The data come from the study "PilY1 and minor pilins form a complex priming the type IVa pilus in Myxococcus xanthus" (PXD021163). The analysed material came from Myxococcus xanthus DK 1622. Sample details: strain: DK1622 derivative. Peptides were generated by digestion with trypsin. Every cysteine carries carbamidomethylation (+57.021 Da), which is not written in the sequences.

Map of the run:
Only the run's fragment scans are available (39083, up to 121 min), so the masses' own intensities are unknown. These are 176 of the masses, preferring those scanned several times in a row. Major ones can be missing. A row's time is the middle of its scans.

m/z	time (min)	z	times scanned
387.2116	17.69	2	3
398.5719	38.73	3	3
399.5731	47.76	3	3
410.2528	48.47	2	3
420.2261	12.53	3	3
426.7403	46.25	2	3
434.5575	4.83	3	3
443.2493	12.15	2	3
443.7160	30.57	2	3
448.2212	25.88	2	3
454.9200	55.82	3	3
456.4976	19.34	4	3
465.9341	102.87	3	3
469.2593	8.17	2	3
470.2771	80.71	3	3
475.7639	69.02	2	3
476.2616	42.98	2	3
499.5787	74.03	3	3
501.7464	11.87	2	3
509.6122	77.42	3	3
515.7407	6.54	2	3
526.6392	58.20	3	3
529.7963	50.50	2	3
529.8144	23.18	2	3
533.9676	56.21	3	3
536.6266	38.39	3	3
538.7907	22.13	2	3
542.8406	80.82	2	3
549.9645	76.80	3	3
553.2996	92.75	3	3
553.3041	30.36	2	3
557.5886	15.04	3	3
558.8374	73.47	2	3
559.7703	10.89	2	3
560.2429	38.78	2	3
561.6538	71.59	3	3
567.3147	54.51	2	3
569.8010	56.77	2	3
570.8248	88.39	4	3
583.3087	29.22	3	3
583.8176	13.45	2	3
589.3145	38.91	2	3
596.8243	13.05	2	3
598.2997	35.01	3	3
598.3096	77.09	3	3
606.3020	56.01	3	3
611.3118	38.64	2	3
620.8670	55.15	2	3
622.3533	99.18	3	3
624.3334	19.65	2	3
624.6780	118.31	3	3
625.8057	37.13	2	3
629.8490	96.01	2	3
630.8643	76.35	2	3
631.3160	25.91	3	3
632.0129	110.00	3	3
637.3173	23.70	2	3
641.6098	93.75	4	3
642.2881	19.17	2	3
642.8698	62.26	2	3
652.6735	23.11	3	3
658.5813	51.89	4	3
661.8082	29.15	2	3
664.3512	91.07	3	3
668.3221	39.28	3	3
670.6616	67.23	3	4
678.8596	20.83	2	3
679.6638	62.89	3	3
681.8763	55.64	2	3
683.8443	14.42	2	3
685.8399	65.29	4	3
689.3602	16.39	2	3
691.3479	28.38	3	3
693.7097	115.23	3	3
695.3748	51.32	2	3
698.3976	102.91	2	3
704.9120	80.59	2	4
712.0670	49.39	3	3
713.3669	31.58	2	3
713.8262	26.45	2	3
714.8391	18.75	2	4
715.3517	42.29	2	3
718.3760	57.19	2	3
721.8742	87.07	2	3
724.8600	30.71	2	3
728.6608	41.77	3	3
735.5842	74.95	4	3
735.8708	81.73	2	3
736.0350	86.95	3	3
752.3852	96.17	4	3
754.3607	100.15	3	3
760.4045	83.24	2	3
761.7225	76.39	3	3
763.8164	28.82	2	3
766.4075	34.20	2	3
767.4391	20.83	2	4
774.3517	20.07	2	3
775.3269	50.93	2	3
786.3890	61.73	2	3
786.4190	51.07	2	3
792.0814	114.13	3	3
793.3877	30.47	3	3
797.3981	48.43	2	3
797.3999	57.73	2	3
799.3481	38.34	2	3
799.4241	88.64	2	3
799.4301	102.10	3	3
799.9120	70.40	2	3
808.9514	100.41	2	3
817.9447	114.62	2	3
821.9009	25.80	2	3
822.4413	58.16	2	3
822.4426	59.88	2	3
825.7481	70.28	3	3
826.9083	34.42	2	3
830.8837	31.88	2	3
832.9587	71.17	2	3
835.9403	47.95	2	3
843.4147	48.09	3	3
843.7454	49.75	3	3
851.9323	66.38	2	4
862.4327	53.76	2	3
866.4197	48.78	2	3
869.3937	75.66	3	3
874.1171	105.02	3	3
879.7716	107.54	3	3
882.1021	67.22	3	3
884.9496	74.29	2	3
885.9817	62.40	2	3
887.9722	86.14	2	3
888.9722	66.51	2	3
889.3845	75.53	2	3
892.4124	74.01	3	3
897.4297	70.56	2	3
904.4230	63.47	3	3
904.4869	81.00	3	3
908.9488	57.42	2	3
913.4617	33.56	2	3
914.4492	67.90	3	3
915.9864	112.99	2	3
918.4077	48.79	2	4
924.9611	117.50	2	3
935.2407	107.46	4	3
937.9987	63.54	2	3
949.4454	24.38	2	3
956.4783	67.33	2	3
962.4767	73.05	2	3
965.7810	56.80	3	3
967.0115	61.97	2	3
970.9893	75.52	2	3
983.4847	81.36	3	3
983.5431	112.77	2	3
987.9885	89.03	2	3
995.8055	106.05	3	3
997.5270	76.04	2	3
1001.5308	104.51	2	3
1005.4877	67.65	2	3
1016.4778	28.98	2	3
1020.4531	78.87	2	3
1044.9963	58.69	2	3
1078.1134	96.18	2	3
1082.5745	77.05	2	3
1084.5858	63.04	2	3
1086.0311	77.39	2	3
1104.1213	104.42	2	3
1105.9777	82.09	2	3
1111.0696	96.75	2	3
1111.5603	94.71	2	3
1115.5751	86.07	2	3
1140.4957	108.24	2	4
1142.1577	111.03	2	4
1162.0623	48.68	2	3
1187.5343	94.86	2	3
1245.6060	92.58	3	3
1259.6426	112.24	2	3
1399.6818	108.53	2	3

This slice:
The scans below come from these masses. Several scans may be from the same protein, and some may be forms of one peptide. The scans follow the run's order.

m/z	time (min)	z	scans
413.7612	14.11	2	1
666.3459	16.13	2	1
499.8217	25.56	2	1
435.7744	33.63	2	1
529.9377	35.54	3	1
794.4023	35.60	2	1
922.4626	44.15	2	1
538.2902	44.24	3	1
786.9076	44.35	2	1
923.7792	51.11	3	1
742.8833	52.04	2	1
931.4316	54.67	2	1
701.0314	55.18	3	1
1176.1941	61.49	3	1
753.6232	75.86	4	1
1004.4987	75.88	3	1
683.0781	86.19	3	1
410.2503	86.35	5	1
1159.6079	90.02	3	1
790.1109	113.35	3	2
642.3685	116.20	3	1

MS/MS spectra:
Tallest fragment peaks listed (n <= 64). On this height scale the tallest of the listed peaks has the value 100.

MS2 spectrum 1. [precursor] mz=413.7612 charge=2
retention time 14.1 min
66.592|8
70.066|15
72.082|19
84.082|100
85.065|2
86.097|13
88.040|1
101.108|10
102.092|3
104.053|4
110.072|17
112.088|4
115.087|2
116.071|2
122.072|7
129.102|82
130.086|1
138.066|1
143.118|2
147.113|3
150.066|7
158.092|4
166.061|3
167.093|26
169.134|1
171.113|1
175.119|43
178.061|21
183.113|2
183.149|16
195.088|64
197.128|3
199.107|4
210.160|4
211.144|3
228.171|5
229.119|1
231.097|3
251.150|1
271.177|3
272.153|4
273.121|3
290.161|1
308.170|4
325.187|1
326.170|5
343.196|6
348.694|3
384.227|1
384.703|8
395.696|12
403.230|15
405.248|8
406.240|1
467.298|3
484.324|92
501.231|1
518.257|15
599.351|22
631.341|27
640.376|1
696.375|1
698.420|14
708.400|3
Annotation:
y1	175.119
y4	484.324
y5	599.351
y6	698.420
b2	228.171
b3	343.196
y1-NH3	158.092
y2-NH3	271.177
y4-NH3	467.298
b2-H2O	210.160
b2-NH3	211.144
b3-H2O	325.187
b3-NH3	326.170
a1	101.108
parent-NH3^2	405.248
immonium P	70.066
immonium V	72.082
immonium K-NH3	84.082
immonium L/I	86.097
immonium D	88.040
immonium R-NH3	112.088
Likeliest peptide: KVDPVIR
Match probability: 98%
Further peaks fit a co-eluting peptide: GHLDLDR/2 at m/z 413.21, with b2 195.088, b3 308.170, y3 403.230, y4 518.257, y5 631.341

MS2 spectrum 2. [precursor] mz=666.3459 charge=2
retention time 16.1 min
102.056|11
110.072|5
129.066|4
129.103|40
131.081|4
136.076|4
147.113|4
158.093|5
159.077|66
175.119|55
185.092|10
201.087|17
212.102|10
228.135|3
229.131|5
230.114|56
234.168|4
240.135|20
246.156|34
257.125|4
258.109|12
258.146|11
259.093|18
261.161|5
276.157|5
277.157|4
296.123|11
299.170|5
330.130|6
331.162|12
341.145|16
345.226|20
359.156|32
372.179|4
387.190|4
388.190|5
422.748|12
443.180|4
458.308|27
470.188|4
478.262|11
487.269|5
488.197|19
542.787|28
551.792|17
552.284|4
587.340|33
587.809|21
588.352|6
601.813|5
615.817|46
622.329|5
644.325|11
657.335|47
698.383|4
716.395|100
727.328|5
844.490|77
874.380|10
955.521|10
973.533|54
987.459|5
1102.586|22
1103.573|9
Annotation:
y1	175.119
y2	246.156
y3	345.226
y4	458.308
y6	716.395
y7	844.490
y7^2	422.748
y8	973.533
y8^2	487.269
y9^2	551.792
y11^2	615.817
b2	159.077
b3	230.114
b4	359.156
b5	488.197
b8	874.380
b9	987.459
y1-NH3	158.093
y2-NH3	229.131
y6-H2O	698.383
y8-H2O	955.521
y8-H2O^2	478.262
y9-H2O^2	542.787
b3-H2O	212.102
b4-H2O	341.145
b5-H2O	470.188
b7-H2O	727.328
a2	131.081
a4	331.162
parent-H2O^2	657.335
GA internal	129.066
AE internal	201.087
EK-H2O internal	240.135
GAE internal	258.109
EK internal	258.146
EE internal	259.093
AEE internal	330.130
EEL internal	372.179
EEK internal	387.190
immonium E	102.056
Likeliest peptide: TGAEEKEELVAR
Match probability: 99%

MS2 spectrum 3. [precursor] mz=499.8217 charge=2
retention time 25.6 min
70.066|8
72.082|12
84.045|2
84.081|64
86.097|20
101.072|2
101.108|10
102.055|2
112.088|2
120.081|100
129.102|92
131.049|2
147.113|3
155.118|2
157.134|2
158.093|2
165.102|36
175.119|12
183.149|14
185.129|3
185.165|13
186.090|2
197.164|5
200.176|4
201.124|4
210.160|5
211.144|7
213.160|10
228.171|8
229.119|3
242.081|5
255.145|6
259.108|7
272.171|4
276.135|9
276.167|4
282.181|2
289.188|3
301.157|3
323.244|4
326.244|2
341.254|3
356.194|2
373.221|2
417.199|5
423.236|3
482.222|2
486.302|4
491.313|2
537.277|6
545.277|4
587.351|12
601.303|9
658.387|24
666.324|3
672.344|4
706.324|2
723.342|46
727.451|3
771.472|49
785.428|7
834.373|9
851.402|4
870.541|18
Annotation:
y1	175.119
y2	272.171
y3	373.221
y4	486.302
y5	587.351
y6	658.387
y7	771.472
y8	870.541
b2	228.171
b3	341.254
y1-NH3	158.093
y2-NH3	255.145
y3-NH3	356.194
b2-H2O	210.160
b2-NH3	211.144
b3-H2O	323.244
a1	101.108
a2	200.176
parent-NH3^2	491.313
immonium P	70.066
immonium V	72.082
immonium K-NH3	84.081
immonium L/I	86.097
immonium R-NH3	112.088
Likeliest peptide: KVLATLTPR
Match probability: 99%
Further peaks fit a co-eluting peptide: FQGENFTR/2 at m/z 499.74, with b2 276.135, y2 276.167, y3 423.236, y4 537.277, y5 666.324, y6 723.342, y7 851.402

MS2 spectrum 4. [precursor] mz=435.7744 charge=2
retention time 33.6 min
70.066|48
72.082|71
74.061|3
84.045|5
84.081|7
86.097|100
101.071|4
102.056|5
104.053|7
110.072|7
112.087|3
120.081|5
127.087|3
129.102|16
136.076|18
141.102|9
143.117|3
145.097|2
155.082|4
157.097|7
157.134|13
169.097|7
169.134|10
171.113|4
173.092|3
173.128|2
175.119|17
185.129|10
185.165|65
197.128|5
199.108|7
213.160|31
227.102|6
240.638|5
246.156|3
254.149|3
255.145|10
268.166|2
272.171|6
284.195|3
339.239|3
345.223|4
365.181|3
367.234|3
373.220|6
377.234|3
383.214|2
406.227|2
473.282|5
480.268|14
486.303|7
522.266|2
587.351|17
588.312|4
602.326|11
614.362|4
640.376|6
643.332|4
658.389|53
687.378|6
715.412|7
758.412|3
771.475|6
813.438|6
Compared with scan 3, this peptide measures about 128.09 Da lighter. The peaks in common include scan 3's y1, y2, y3, y4, y5, y6 and y7. Shifted by that mass: that scan's b3 to 213.160 (b2 here).
Annotation:
y1	175.119
y2	272.171
y3	373.220
y4	486.303
y5	587.351
y6	658.389
y7	771.475
b2	213.160
b3	284.195
y2-NH3	255.145
y6-H2O	640.376
y7-H2O^2	377.234
b4-H2O	367.234
a2	185.165
AT-CO internal	145.097
AT-H2O internal	155.082
LA-CO internal	157.134
TP-CO internal	171.113
AT internal	173.092
LA internal	185.129
TP internal	199.108
immonium P	70.066
immonium V	72.082
immonium T	74.061
immonium L/I	86.097
immonium R-NH3	112.087
Likeliest peptide: VLATLTPR
Match probability: 99%
Further peaks fit a co-eluting peptide: APEPVGLYPHAR/3 at m/z 436.24, with b2 169.097, y2 246.156, y3 383.214, y4 480.268, y5 643.332, y7 813.438

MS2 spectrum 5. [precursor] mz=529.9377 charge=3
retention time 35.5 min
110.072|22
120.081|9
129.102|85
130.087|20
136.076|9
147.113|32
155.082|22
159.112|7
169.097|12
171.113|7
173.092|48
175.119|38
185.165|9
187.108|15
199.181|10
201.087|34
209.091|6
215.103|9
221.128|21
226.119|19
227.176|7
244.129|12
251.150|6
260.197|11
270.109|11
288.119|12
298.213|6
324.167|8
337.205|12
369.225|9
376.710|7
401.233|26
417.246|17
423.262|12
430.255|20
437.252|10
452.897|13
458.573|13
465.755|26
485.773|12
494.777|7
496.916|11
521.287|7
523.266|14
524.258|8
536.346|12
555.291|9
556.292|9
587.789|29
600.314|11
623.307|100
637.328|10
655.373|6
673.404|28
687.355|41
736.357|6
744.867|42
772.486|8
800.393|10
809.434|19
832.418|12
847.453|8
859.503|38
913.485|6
Annotation:
y1	175.119
y3	417.246
y6^2	401.233
y7^2	465.755
y8^2	523.266
y9^2	587.789
y10^2	623.307
y11^2	687.355
y11^3	458.573
y12^2	744.867
y12^3	496.916
b2	215.103
y12-NH3^2	736.357
a2	187.108
parent-NH3^3	524.258
Likeliest peptide: VDKAEDELRDLER
Match probability: 99%
Further peaks fit a co-eluting peptide: AESVHLYLK/2 at m/z 530.30, with y1 147.113, b2 201.087, y2 260.197, b3 288.119, y3 423.262, y4 536.346, b6 637.328, y5 673.404, b7 800.393, y7 859.503, b8 913.485

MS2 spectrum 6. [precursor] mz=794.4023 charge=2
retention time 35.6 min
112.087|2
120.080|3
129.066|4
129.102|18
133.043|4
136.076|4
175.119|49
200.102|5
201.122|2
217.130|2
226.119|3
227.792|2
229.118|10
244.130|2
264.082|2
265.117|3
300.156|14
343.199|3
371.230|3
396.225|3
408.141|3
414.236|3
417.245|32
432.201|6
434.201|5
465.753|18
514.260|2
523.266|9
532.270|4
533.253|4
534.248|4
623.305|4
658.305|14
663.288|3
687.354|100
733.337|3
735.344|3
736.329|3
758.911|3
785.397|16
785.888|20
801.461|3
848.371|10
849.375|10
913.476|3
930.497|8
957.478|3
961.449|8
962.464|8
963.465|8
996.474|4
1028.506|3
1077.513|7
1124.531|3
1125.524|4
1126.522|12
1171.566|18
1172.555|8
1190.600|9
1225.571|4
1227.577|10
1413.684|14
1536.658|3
The same neutral mass as scan 5, in a different charge state and at about the same time. The peaks in common include scan 5's y1, y3, y7^2, y8^2, y10^2 and y11^2.
Annotation:
y1	175.119
y3	417.245
y4	532.270
y6	801.461
y7	930.497
y7^2	465.753
y8^2	523.266
y10^2	623.305
y11^2	687.354
b3	343.199
b4	414.236
b6	658.305
b10	1171.566
b12	1413.684
y4-H2O	514.260
y7-NH3	913.476
y8-NH3	1028.506
y10-H2O	1227.577
b4-H2O	396.225
parent-H2O^2	785.397
parent-NH3^2	785.888
DL-CO internal	201.122
DL internal	229.118
DK internal	244.130
immonium R-NH3	112.087
Likeliest peptide: VDKAEDELRDLER
Match probability: 99%

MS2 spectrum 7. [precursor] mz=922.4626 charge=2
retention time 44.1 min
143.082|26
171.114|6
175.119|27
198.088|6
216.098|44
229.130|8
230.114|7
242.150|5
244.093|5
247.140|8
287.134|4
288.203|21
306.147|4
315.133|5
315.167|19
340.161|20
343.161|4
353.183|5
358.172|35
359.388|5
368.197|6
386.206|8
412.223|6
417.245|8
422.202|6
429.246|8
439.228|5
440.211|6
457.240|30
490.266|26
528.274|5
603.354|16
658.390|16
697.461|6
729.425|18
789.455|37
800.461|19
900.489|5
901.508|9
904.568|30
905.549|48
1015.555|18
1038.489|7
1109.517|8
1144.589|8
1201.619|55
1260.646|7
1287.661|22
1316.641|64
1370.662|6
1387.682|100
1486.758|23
Annotation: none made
Likeliest peptide: no confident match

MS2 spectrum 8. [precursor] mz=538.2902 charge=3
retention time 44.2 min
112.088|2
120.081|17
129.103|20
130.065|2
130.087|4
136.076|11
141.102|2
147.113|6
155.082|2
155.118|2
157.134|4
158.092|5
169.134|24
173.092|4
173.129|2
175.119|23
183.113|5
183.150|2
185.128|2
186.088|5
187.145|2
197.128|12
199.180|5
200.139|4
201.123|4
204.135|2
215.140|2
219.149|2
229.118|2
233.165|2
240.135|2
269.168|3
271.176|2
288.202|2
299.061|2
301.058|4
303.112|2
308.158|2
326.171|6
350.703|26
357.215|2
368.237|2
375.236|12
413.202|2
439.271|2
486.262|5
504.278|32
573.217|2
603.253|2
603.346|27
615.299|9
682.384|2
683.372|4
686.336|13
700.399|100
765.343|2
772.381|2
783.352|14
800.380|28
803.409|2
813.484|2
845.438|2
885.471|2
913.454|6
Annotation:
y1	175.119
y2	288.202
y3	375.236
y4	504.278
y5	603.346
y6	700.399
y6^2	350.703
y7	813.484
b3	357.215
b5	615.299
b6	686.336
b7	800.380
y1-NH3	158.092
y2-NH3	271.176
y6-H2O	682.384
y6-NH3	683.372
b7-NH3	783.352
a7	772.381
PV-CO internal	169.134
SL-CO internal	173.129
SL-H2O internal	183.113
AN internal	186.088
PV internal	197.128
SL internal	201.123
VE internal	229.118
PVE-H2O internal	308.158
PVE internal	326.171
PVES internal	413.202
immonium R-NH3	112.088
Likeliest peptide: KVEEEANLPVESLR
Match probability: 99%

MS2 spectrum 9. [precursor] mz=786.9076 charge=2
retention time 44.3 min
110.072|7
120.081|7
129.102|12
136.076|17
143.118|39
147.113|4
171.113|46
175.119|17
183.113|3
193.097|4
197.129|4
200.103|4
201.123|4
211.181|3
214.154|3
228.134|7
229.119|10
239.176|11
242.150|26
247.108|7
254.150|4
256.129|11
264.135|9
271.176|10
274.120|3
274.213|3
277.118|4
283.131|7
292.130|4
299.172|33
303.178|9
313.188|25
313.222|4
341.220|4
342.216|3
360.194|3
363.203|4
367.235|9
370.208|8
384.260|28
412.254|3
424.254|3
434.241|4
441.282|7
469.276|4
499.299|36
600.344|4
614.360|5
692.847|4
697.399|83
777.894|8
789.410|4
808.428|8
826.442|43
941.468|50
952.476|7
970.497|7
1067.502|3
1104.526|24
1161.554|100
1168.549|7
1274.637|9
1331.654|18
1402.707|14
Annotation:
y1	175.119
y2	303.178
y4	499.299
y5	600.344
y6	697.399
y7	826.442
y8	941.468
y9	1104.526
y10	1161.554
y11	1274.637
y12	1331.654
y13	1402.707
b2	171.113
b3	242.150
b4	299.172
b5	412.254
b6	469.276
y7-H2O	808.428
y13-H2O^2	692.847
a2	143.118
a3	214.154
a4	271.176
a5	384.260
a6	441.282
parent-H2O^2	777.894
PV internal	197.129
VQ internal	228.134
VAGL internal	341.220
immonium Y	136.076
Likeliest peptide: AVAGLGYDEPTPVQR
Match probability: 99%

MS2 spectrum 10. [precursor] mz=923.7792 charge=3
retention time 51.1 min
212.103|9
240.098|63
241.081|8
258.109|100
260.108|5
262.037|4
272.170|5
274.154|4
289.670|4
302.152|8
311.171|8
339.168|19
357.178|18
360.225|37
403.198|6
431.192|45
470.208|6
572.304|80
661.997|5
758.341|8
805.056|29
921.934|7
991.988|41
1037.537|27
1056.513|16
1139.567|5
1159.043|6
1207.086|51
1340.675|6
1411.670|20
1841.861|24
Annotation:
y4	360.225
y6	572.304
y10	1037.537
y13	1340.675
y19^2	991.988
y20^2	1056.513
y23^2	1207.086
y23^3	805.056
b2	258.109
b3	357.178
b2-H2O	240.098
b2-NH3	241.081
b3-H2O	339.168
PGF internal	302.152
PGFE internal	431.192
Likeliest peptide: EQVPGFEPTEEVSTTTPPRDPN[+0.9840]GGVK
Match probability: 90%

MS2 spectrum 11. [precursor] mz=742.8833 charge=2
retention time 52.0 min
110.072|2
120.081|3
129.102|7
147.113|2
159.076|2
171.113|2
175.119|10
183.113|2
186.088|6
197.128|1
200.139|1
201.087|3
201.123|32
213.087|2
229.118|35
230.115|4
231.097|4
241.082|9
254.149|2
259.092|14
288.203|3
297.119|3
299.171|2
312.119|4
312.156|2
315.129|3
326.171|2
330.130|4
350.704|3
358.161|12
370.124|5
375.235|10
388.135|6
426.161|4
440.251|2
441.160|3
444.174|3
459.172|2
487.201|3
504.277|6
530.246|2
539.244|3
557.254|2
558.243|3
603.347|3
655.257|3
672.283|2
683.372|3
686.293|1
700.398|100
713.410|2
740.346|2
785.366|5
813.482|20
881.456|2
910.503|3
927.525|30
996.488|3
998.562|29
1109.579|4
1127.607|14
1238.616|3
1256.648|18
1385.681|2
Against scan 8, this peptide measures about 128.10 Da lighter. The peaks in common include scan 8's y1, y2, y3, y4, y5, y6, y6^2 and y7. Shifted by that mass: scan 8's b3 to 229.118 (b2 here), b5 to 487.201 (b4 here), b6 to 558.243 (b5 here), b7 to 672.283 (b6 here).
Annotation:
y1	175.119
y2	288.203
y3	375.235
y4	504.277
y5	603.347
y6	700.398
y6^2	350.704
y7	813.482
y8	927.525
y9	998.562
y10	1127.607
y11	1256.648
y12	1385.681
b2	229.118
b3	358.161
b4	487.201
b5	558.243
b6	672.283
b7	785.366
y6-NH3	683.372
y8-NH3	910.503
b6-NH3	655.257
a2	201.123
a5	530.246
AN internal	186.088
PV internal	197.128
EA internal	201.087
EE-CO internal	231.097
EE-H2O internal	241.082
EE internal	259.092
EAN-H2O internal	297.119
ANL internal	299.171
EEA-H2O internal	312.119
EAN internal	315.129
PVE internal	326.171
EEA internal	330.130
EEE-H2O internal	370.124
EEE internal	388.135
EEAN internal	444.174
EEEA internal	459.172
Likeliest peptide: VEEEANLPVESLR
Match probability: 99%

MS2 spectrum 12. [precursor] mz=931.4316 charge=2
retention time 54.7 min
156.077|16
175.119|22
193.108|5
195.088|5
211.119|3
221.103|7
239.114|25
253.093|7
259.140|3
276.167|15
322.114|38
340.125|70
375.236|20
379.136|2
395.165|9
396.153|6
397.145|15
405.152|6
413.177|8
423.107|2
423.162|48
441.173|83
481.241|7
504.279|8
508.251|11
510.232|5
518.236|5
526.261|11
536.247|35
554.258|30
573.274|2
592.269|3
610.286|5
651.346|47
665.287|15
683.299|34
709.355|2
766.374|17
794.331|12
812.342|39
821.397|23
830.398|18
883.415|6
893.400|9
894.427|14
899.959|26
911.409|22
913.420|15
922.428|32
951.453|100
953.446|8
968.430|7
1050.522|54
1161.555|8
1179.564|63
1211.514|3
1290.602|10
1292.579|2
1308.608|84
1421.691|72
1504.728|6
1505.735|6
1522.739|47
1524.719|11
Annotation:
y1	175.119
y2	276.167
y3	375.236
y4	504.279
y5	651.346
y6	766.374
y7	894.427
y8	951.453
y9	1050.522
y10	1179.564
y11	1308.608
y12	1421.691
y13	1522.739
y14^2	830.398
b3	340.125
b4	441.173
b5	554.258
b6	683.299
b7	812.342
b8	911.409
b9	968.430
b11	1211.514
y2-NH3	259.140
y10-H2O	1161.555
y11-H2O	1290.602
y13-H2O	1504.728
y14-H2O^2	821.397
b3-H2O	322.114
b4-H2O	423.162
b5-H2O	536.247
b6-H2O	665.287
b7-H2O	794.331
b8-H2O	893.400
a4	413.177
a5	526.261
a8	883.415
parent-H2O^2	922.428
HT-CO internal	211.119
HT-H2O internal	221.103
HT internal	239.114
DH internal	253.093
HTLE internal	481.241
y13-H2O+i	1505.735
Likeliest peptide: SDHTLEEVGQDFEVTR
Match probability: 99%

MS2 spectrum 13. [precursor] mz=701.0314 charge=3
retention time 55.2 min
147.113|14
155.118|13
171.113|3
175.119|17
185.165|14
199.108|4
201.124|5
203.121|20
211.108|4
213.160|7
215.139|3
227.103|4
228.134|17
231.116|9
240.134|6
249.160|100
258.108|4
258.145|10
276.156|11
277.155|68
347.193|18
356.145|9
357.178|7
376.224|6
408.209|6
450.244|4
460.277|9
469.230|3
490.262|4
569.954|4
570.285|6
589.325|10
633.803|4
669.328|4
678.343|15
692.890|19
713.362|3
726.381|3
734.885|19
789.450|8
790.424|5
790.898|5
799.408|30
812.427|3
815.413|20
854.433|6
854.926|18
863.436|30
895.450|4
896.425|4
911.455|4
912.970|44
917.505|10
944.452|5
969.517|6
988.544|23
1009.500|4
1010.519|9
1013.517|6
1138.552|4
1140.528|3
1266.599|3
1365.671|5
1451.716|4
Annotation:
y1	147.113
y2	276.156
y3	347.193
y4	460.277
y5	589.325
y7	815.413
y7^2	408.209
y9	1013.517
y12^2	678.343
y13^2	734.885
y14^2	799.408
y15^2	863.436
y16^2	912.970
y17^2	969.517
b2	277.155
b3	376.224
y2-H2O	258.145
y14-NH3^2	790.898
y15-H2O^2	854.433
y15-NH3^2	854.926
a2	249.160
IG internal	171.113
LV-CO internal	185.165
PT internal	199.108
LV internal	213.160
EP internal	227.103
VQ internal	228.134
QE internal	258.108
PEE internal	356.145
VQE internal	357.178
PEEI internal	469.230
Likeliest peptide: YLVQEIGREPTPEEIAEK
Match probability: 99%

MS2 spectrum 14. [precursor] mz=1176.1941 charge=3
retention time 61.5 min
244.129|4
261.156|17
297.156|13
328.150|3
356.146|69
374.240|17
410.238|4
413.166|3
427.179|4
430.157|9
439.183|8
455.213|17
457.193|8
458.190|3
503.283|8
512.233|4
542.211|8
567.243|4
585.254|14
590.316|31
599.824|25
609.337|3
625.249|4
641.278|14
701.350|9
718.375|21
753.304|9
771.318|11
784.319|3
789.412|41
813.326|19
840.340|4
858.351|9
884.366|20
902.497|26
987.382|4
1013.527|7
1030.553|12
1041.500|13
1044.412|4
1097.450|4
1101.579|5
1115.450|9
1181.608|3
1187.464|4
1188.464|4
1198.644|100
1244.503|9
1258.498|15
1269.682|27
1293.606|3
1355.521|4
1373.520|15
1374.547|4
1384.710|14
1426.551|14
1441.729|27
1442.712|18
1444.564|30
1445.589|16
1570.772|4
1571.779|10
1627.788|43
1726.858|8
Annotation:
y2	261.156
y3	374.240
y4	503.283
y5	590.316
y6	718.375
y7	789.412
y8	902.497
y9	1030.553
y10	1101.579
y11	1198.644
y11^2	599.824
y12	1269.682
y13	1384.710
y14	1441.729
y15	1570.772
y16	1627.788
y17	1726.858
y20^2	1041.500
b4	413.166
b5	542.211
b7	771.318
b8	858.351
b9	987.382
b10	1044.412
b11	1115.450
b12	1244.503
b13	1373.520
b14	1444.564
y2-NH3	244.129
y6-NH3	701.350
y9-NH3	1013.527
y11-NH3	1181.608
b6-H2O	625.249
b7-H2O	753.304
b8-H2O	840.340
b11-H2O	1097.450
b13-H2O	1355.521
b14-H2O	1426.551
PAQ internal	297.156
PEE internal	356.146
PAQL internal	410.238
PEEV internal	455.213
PEET internal	457.193
PEEVG internal	512.233
PEETQ internal	585.254
PAQLAQ internal	609.337
PEEVGE internal	641.278
y15+i	1571.779
Likeliest peptide: DAPEETQSEGAEEAPEEVGEGDAPAQLAQSELNK via the M+1 peak
Match probability: 99%

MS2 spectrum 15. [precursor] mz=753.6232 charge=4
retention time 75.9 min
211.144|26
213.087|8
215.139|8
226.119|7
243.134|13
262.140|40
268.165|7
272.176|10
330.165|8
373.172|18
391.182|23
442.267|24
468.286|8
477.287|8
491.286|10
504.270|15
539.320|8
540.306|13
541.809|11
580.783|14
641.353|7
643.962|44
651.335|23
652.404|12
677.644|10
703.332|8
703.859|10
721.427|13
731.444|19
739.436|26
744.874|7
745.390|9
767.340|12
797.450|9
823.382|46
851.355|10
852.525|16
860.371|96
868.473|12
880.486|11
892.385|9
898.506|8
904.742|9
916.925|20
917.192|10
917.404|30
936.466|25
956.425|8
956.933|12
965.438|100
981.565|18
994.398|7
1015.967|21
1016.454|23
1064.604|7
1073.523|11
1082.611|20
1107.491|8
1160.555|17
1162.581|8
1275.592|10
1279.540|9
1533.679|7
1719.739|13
Annotation:
y2	262.140
y3	391.182
y4	504.270
y5	651.335
y7	823.382
y8	936.466
y9	1073.523
y10	1160.555
y10^2	580.783
y11	1275.592
y13	1533.679
y13^2	767.340
y15	1719.739
y15^2	860.371
y16^2	916.925
y17^2	965.438
y17^3	643.962
y18^2	1015.967
y18^3	677.644
b4	442.267
b5	539.320
b6	652.404
b7	739.436
b8	852.525
b9	981.565
b9^2	491.286
b10	1082.611
b10^2	541.809
y3-H2O	373.172
y17-H2O^2	956.425
y17-NH3^2	956.933
b7-H2O	721.427
b10-H2O	1064.604
PI internal	211.144
LE-CO internal	215.139
LE internal	243.134
PIG internal	268.165
SLE internal	330.165
PISLE internal	540.306
PISLET internal	641.353
Likeliest peptide: IAKEPISLETPIGEEEDSHLGDFIEDK
Match probability: 99%

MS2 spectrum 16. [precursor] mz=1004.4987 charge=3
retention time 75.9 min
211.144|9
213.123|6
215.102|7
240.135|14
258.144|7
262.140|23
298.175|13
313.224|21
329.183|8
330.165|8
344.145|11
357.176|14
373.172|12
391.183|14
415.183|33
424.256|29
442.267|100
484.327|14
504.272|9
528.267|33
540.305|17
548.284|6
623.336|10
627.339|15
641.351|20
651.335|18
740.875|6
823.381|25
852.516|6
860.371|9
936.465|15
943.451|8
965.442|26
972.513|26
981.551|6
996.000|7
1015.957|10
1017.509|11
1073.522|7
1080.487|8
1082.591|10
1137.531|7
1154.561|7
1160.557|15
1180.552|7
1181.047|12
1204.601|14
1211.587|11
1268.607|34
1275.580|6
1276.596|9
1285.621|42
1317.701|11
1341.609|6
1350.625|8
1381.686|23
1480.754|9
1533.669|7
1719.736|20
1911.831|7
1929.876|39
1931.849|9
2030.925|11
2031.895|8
Same neutral mass as scan 15, in a different charge state and at about the same time. Recurring here: scan 15's y9, y10, y11, y13, y15, y15^2, y17^2 and y18^2.
Annotation:
y2	262.140
y3	391.183
y4	504.272
y5	651.335
y7	823.381
y8	936.465
y9	1073.522
y10	1160.557
y11	1275.580
y13	1533.669
y15	1719.736
y15^2	860.371
y17	1929.876
y17^2	965.442
y18	2030.925
y18^2	1015.957
y19^2	1080.487
y21^2	1180.552
y23^2	1285.621
b3	313.224
b4	442.267
b8	852.516
b9	981.551
y3-H2O	373.172
y9-H2O^2	528.267
y23-H2O^2	1276.596
y24-NH3^2	1341.609
b4-H2O	424.256
b4-NH3^2	213.123
PI internal	211.144
KE-H2O internal	240.135
KE internal	258.144
PIS internal	298.175
AKE internal	329.183
SLE internal	330.165
PISLE internal	540.305
PISLET internal	641.351
y21^2+i	1181.047
Likeliest peptide: IAKEPISLETPIGEEEDSHLGDFIEDK
Match probability: 99%
Further peaks fit a co-eluting peptide: DVEALVLGGHGDDM[+15.9949]VPLVR/2 at m/z 1004.51, with b2 215.102, b3 344.145, b4 415.183, y4 484.327, b6 627.339, y9 1017.509, y10 1154.561, y11 1211.587, y12 1268.607, y13 1381.686, y14 1480.754

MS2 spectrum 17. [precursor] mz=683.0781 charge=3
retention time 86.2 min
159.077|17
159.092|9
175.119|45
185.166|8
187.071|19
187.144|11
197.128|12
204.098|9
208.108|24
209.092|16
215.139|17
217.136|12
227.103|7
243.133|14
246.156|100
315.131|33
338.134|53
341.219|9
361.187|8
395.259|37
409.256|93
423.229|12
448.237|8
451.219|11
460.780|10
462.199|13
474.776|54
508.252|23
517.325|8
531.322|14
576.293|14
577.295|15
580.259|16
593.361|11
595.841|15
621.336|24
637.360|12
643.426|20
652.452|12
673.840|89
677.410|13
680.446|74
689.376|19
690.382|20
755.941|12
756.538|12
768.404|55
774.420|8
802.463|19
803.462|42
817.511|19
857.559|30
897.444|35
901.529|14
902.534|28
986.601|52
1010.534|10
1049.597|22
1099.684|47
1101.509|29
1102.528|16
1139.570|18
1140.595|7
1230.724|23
Annotation:
y1	175.119
y5	643.426
y7	857.559
y8	986.601
y9	1099.684
y10	1230.724
b2	215.139
b6	680.446
b7	817.511
b7^2	409.256
b8^2	474.776
b9^2	531.322
b10^2	595.841
b2-H2O	197.128
b11-H2O^2	637.360
a2	187.144
a6	652.452
parent-NH3^3	677.410
Likeliest peptide: TIRIPVHMIETINKLIR
Match probability: 99%
Further peaks fit a co-eluting peptide: QPELEFIFDAR/2 at m/z 682.85, with y2 246.156, y4 508.252, y5 621.336, y6 768.404, y7 897.444, y8 1010.534, y9 1139.570

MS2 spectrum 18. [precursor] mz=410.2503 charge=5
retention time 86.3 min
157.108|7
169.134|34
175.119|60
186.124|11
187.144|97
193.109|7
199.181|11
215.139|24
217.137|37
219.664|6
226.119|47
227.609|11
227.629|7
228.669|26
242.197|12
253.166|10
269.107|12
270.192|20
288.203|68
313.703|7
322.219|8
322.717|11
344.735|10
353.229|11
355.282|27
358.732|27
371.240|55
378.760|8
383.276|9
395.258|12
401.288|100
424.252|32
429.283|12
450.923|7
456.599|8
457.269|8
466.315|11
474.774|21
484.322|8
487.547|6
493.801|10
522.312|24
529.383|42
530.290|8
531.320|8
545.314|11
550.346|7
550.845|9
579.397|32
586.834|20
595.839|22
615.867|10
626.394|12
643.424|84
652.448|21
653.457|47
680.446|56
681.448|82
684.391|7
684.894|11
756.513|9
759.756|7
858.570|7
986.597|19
Same neutral mass as scan 17, at another charge and at about the same time. Recurring here: scan 17's b2, b6, b8^2, b9^2, b10^2, y1, y5 and y8.
Annotation:
y1	175.119
y2	288.203
y3	401.288
y4	529.383
y5	643.424
y5^2	322.219
y6	756.513
y6^2	378.760
y7^2	429.283
y8	986.597
y8^2	493.801
y9^2	550.346
y10^2	615.867
y11^2	684.391
y11^3	456.599
b2	215.139
b3	371.240
b3^2	186.124
b4	484.322
b6	680.446
b8^2	474.774
b9^2	531.320
b10^2	595.839
y1-H2O	157.108
y2-H2O	270.192
y3-H2O	383.276
y5-NH3	626.394
y5-NH3^2	313.703
b3-H2O	353.229
b4-H2O	466.315
b9-H2O^2	522.312
b10-H2O^2	586.834
a2	187.144
a6	652.448
HM internal	269.107
IETI internal	457.269
y9^2+i	550.845
y11^2+i	684.894
Likeliest peptide: TIRIPVHMIETINKLIR
Match probability: 99%

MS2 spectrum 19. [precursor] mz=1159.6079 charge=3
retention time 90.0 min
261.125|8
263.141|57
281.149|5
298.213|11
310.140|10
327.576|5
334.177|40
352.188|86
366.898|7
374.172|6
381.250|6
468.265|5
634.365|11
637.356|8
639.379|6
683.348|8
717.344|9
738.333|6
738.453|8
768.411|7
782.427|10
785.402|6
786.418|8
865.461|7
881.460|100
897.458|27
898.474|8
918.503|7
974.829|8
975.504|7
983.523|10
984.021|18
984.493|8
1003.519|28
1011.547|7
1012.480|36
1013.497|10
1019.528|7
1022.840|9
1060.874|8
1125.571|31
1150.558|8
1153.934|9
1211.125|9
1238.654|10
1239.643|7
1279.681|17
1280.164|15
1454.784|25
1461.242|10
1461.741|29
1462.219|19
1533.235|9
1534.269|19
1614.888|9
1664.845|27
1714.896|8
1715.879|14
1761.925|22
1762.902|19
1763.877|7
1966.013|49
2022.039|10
Annotation: none made
Likeliest peptide: unidentified

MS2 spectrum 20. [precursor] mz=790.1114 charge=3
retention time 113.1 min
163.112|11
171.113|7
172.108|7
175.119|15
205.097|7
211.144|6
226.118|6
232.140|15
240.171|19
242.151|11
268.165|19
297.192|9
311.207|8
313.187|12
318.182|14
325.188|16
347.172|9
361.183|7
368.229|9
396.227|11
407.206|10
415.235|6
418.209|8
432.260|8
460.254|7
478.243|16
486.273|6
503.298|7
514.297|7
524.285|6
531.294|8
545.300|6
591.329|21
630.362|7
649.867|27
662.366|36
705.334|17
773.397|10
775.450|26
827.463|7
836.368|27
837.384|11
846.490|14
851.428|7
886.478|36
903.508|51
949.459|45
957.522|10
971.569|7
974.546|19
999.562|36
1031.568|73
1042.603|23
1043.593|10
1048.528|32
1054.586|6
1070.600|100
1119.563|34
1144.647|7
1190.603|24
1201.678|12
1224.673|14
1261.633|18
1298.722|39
Annotation:
y1	175.119
y3	407.206
y4	478.243
y5	591.329
y6	662.366
y7	775.450
y8	846.490
y9	903.508
y10	974.546
y11	1031.568
y12	1144.647
y13	1201.678
y14	1298.722
y14^2	649.867
b6	773.397
b7	886.478
b8	999.562
b9	1070.600
b11	1224.673
y8-NH3^2	415.235
y10-NH3	957.522
a8	971.569
a9	1042.603
GI internal	171.113
APG internal	226.118
IGA internal	242.151
PGI internal	268.165
AGAL internal	313.187
PGIG internal	325.188
PGIGA internal	396.227
Likeliest peptide: TWRDTLLLAPGIGAGALALATMR
Match probability: 99%
Further peaks fit a co-eluting peptide: FGIAAAVLMCAIEGR/2 at m/z 789.91, with b2 205.097, y2 232.140, b3 318.182, y3 361.183, b5 460.254, b6 531.294, y5 545.300, b7 630.362, y6 705.334, y8 949.459, y9 1048.528, y10 1119.563, y11 1190.603, y12 1261.633

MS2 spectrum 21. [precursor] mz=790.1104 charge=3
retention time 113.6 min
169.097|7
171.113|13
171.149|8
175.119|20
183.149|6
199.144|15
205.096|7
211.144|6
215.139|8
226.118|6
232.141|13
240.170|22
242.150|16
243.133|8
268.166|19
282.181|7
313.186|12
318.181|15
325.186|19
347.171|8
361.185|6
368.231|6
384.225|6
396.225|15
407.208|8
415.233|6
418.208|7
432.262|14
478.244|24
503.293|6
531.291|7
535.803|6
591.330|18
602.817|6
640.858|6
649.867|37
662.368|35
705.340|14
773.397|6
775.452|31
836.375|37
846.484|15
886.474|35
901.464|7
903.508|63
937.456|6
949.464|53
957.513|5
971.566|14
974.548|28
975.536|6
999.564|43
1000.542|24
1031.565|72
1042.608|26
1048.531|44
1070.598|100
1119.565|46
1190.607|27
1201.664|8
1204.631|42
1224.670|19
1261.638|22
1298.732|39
The same precursor as scan 20. Recurring here: that scan's y7, y8, y9, y10, y11, y13, y14 and y14^2.
Annotation:
y1	175.119
y3	407.208
y4	478.244
y5	591.330
y6	662.368
y7	775.452
y8	846.484
y9	903.508
y10	974.548
y11	1031.565
y13	1201.664
y14	1298.732
y14^2	649.867
b6	773.397
b7	886.474
b8	999.564
b9	1070.598
b9^2	535.803
b11	1224.670
y8-NH3^2	415.233
y10-NH3	957.513
y14-H2O^2	640.858
a8	971.566
a9	1042.608
AP internal	169.097
GI internal	171.113
TL internal	215.139
APG internal	226.118
IGA internal	242.150
PGI internal	268.166
LAP internal	282.181
AGAL internal	313.186
PGIG internal	325.186
PGIGA internal	396.225
Likeliest peptide: TWRDTLLLAPGIGAGALALATMR
Match probability: 99%

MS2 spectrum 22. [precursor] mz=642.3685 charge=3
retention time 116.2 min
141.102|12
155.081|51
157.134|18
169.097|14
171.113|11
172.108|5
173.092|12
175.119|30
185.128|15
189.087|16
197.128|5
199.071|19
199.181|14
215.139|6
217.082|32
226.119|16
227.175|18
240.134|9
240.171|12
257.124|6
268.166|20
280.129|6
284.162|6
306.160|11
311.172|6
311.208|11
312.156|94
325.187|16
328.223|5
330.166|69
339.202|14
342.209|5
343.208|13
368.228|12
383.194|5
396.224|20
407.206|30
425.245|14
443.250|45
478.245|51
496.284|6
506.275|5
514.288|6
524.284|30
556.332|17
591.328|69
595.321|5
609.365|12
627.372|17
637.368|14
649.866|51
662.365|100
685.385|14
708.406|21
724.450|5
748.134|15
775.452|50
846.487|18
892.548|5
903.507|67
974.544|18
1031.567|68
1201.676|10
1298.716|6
Against scan 21, this peptide measures about 443.23 Da lighter. Shared peaks include scan 21's y7, y8, y9, y10, y11, y13, y14 and y14^2. Moved by the same mass: scan 21's b6 to 330.166 (b3 here), b7 to 443.250 (b4 here), b8 to 556.332 (b5 here), b9 to 627.372 (b6 here).
Annotation:
y1	175.119
y2	306.160
y3	407.206
y4	478.245
y5	591.328
y6	662.365
y7	775.452
y8	846.487
y9	903.507
y10	974.544
y11	1031.567
y13	1201.676
y14	1298.716
y14^2	649.866
y15^2	685.385
b2	217.082
b3	330.166
b4	443.250
b5	556.332
b6	627.372
b2-H2O	199.071
b3-H2O	312.156
b6-H2O	609.365
a2	189.087
AP-CO internal	141.102
PG internal	155.081
LA-CO internal	157.134
AP internal	169.097
GI internal	171.113
AT internal	173.092
LA internal	185.128
TL-H2O internal	197.128
LL-CO internal	199.181
TL internal	215.139
APG internal	226.119
LL internal	227.175
GAGA internal	257.124
PGI internal	268.166
PGIG internal	325.187
TLL internal	328.223
LAPG internal	339.202
PGIGA internal	396.224
Likeliest peptide: DTLLLAPGIGAGALALATMR
Match probability: 99%

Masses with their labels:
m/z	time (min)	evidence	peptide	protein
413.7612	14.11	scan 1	KVDPVIR	rpoD
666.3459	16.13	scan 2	TGAEEKEELVAR	rpoD
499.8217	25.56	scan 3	KVLATLTPR	rpoD
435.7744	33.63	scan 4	VLATLTPR	rpoD
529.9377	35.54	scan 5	VDKAEDELRDLER	rpoD
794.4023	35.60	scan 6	VDKAEDELRDLER	rpoD
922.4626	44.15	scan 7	unassigned	-
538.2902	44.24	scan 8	KVEEEANLPVESLR	rpoD
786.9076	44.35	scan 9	AVAGLGYDEPTPVQR	rhlE
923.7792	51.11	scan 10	EQVPGFEPTEEVSTTTPPRDPN[+0.9840]GGVK	rhlE
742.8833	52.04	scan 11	VEEEANLPVESLR	rpoD
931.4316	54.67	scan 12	SDHTLEEVGQDFEVTR	rpoD
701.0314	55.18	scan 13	YLVQEIGREPTPEEIAEK	rpoD
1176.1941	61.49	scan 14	DAPEETQSEGAEEAPEEVGEGDAPAQLAQSELNK via the M+1 peak	rpoD
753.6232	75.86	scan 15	IAKEPISLETPIGEEEDSHLGDFIEDK	rpoD
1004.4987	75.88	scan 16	IAKEPISLETPIGEEEDSHLGDFIEDK	rpoD
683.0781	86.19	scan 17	TIRIPVHMIETINKLIR	rpoD
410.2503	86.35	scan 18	TIRIPVHMIETINKLIR	rpoD
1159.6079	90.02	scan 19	unassigned	-
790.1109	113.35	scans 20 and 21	TWRDTLLLAPGIGAGALALATMR	Membrane protein (Q1D4W4)
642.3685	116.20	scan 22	DTLLLAPGIGAGALALATMR	Membrane protein (Q1D4W4)

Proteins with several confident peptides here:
- Scans 1, 2, 3, 4, 5, 6, 8, 11, 12, 13, 14, 15, 16, 17 and 18: 12 peptides of RNA polymerase sigma factor RpoD (rpoD, P17531). These scans cover residues 17-23, 38-49, 265-298, 376-388, 441-454, 544-560, 564-581, 595-621, 641-649 and 664-679 of its 708 residues.
- Scans 9 and 10: 2 peptides of ATP-dependent RNA helicase RhlE (rhlE, Q1D1U1). These scans cover residues 15-29 and 372-397 of its 423 residues.
- Scans 20, 21 and 22: 2 peptides of Membrane protein (MXAN_4134, Q1D4W4). These scans cover residues 427-449 of its 532 residues.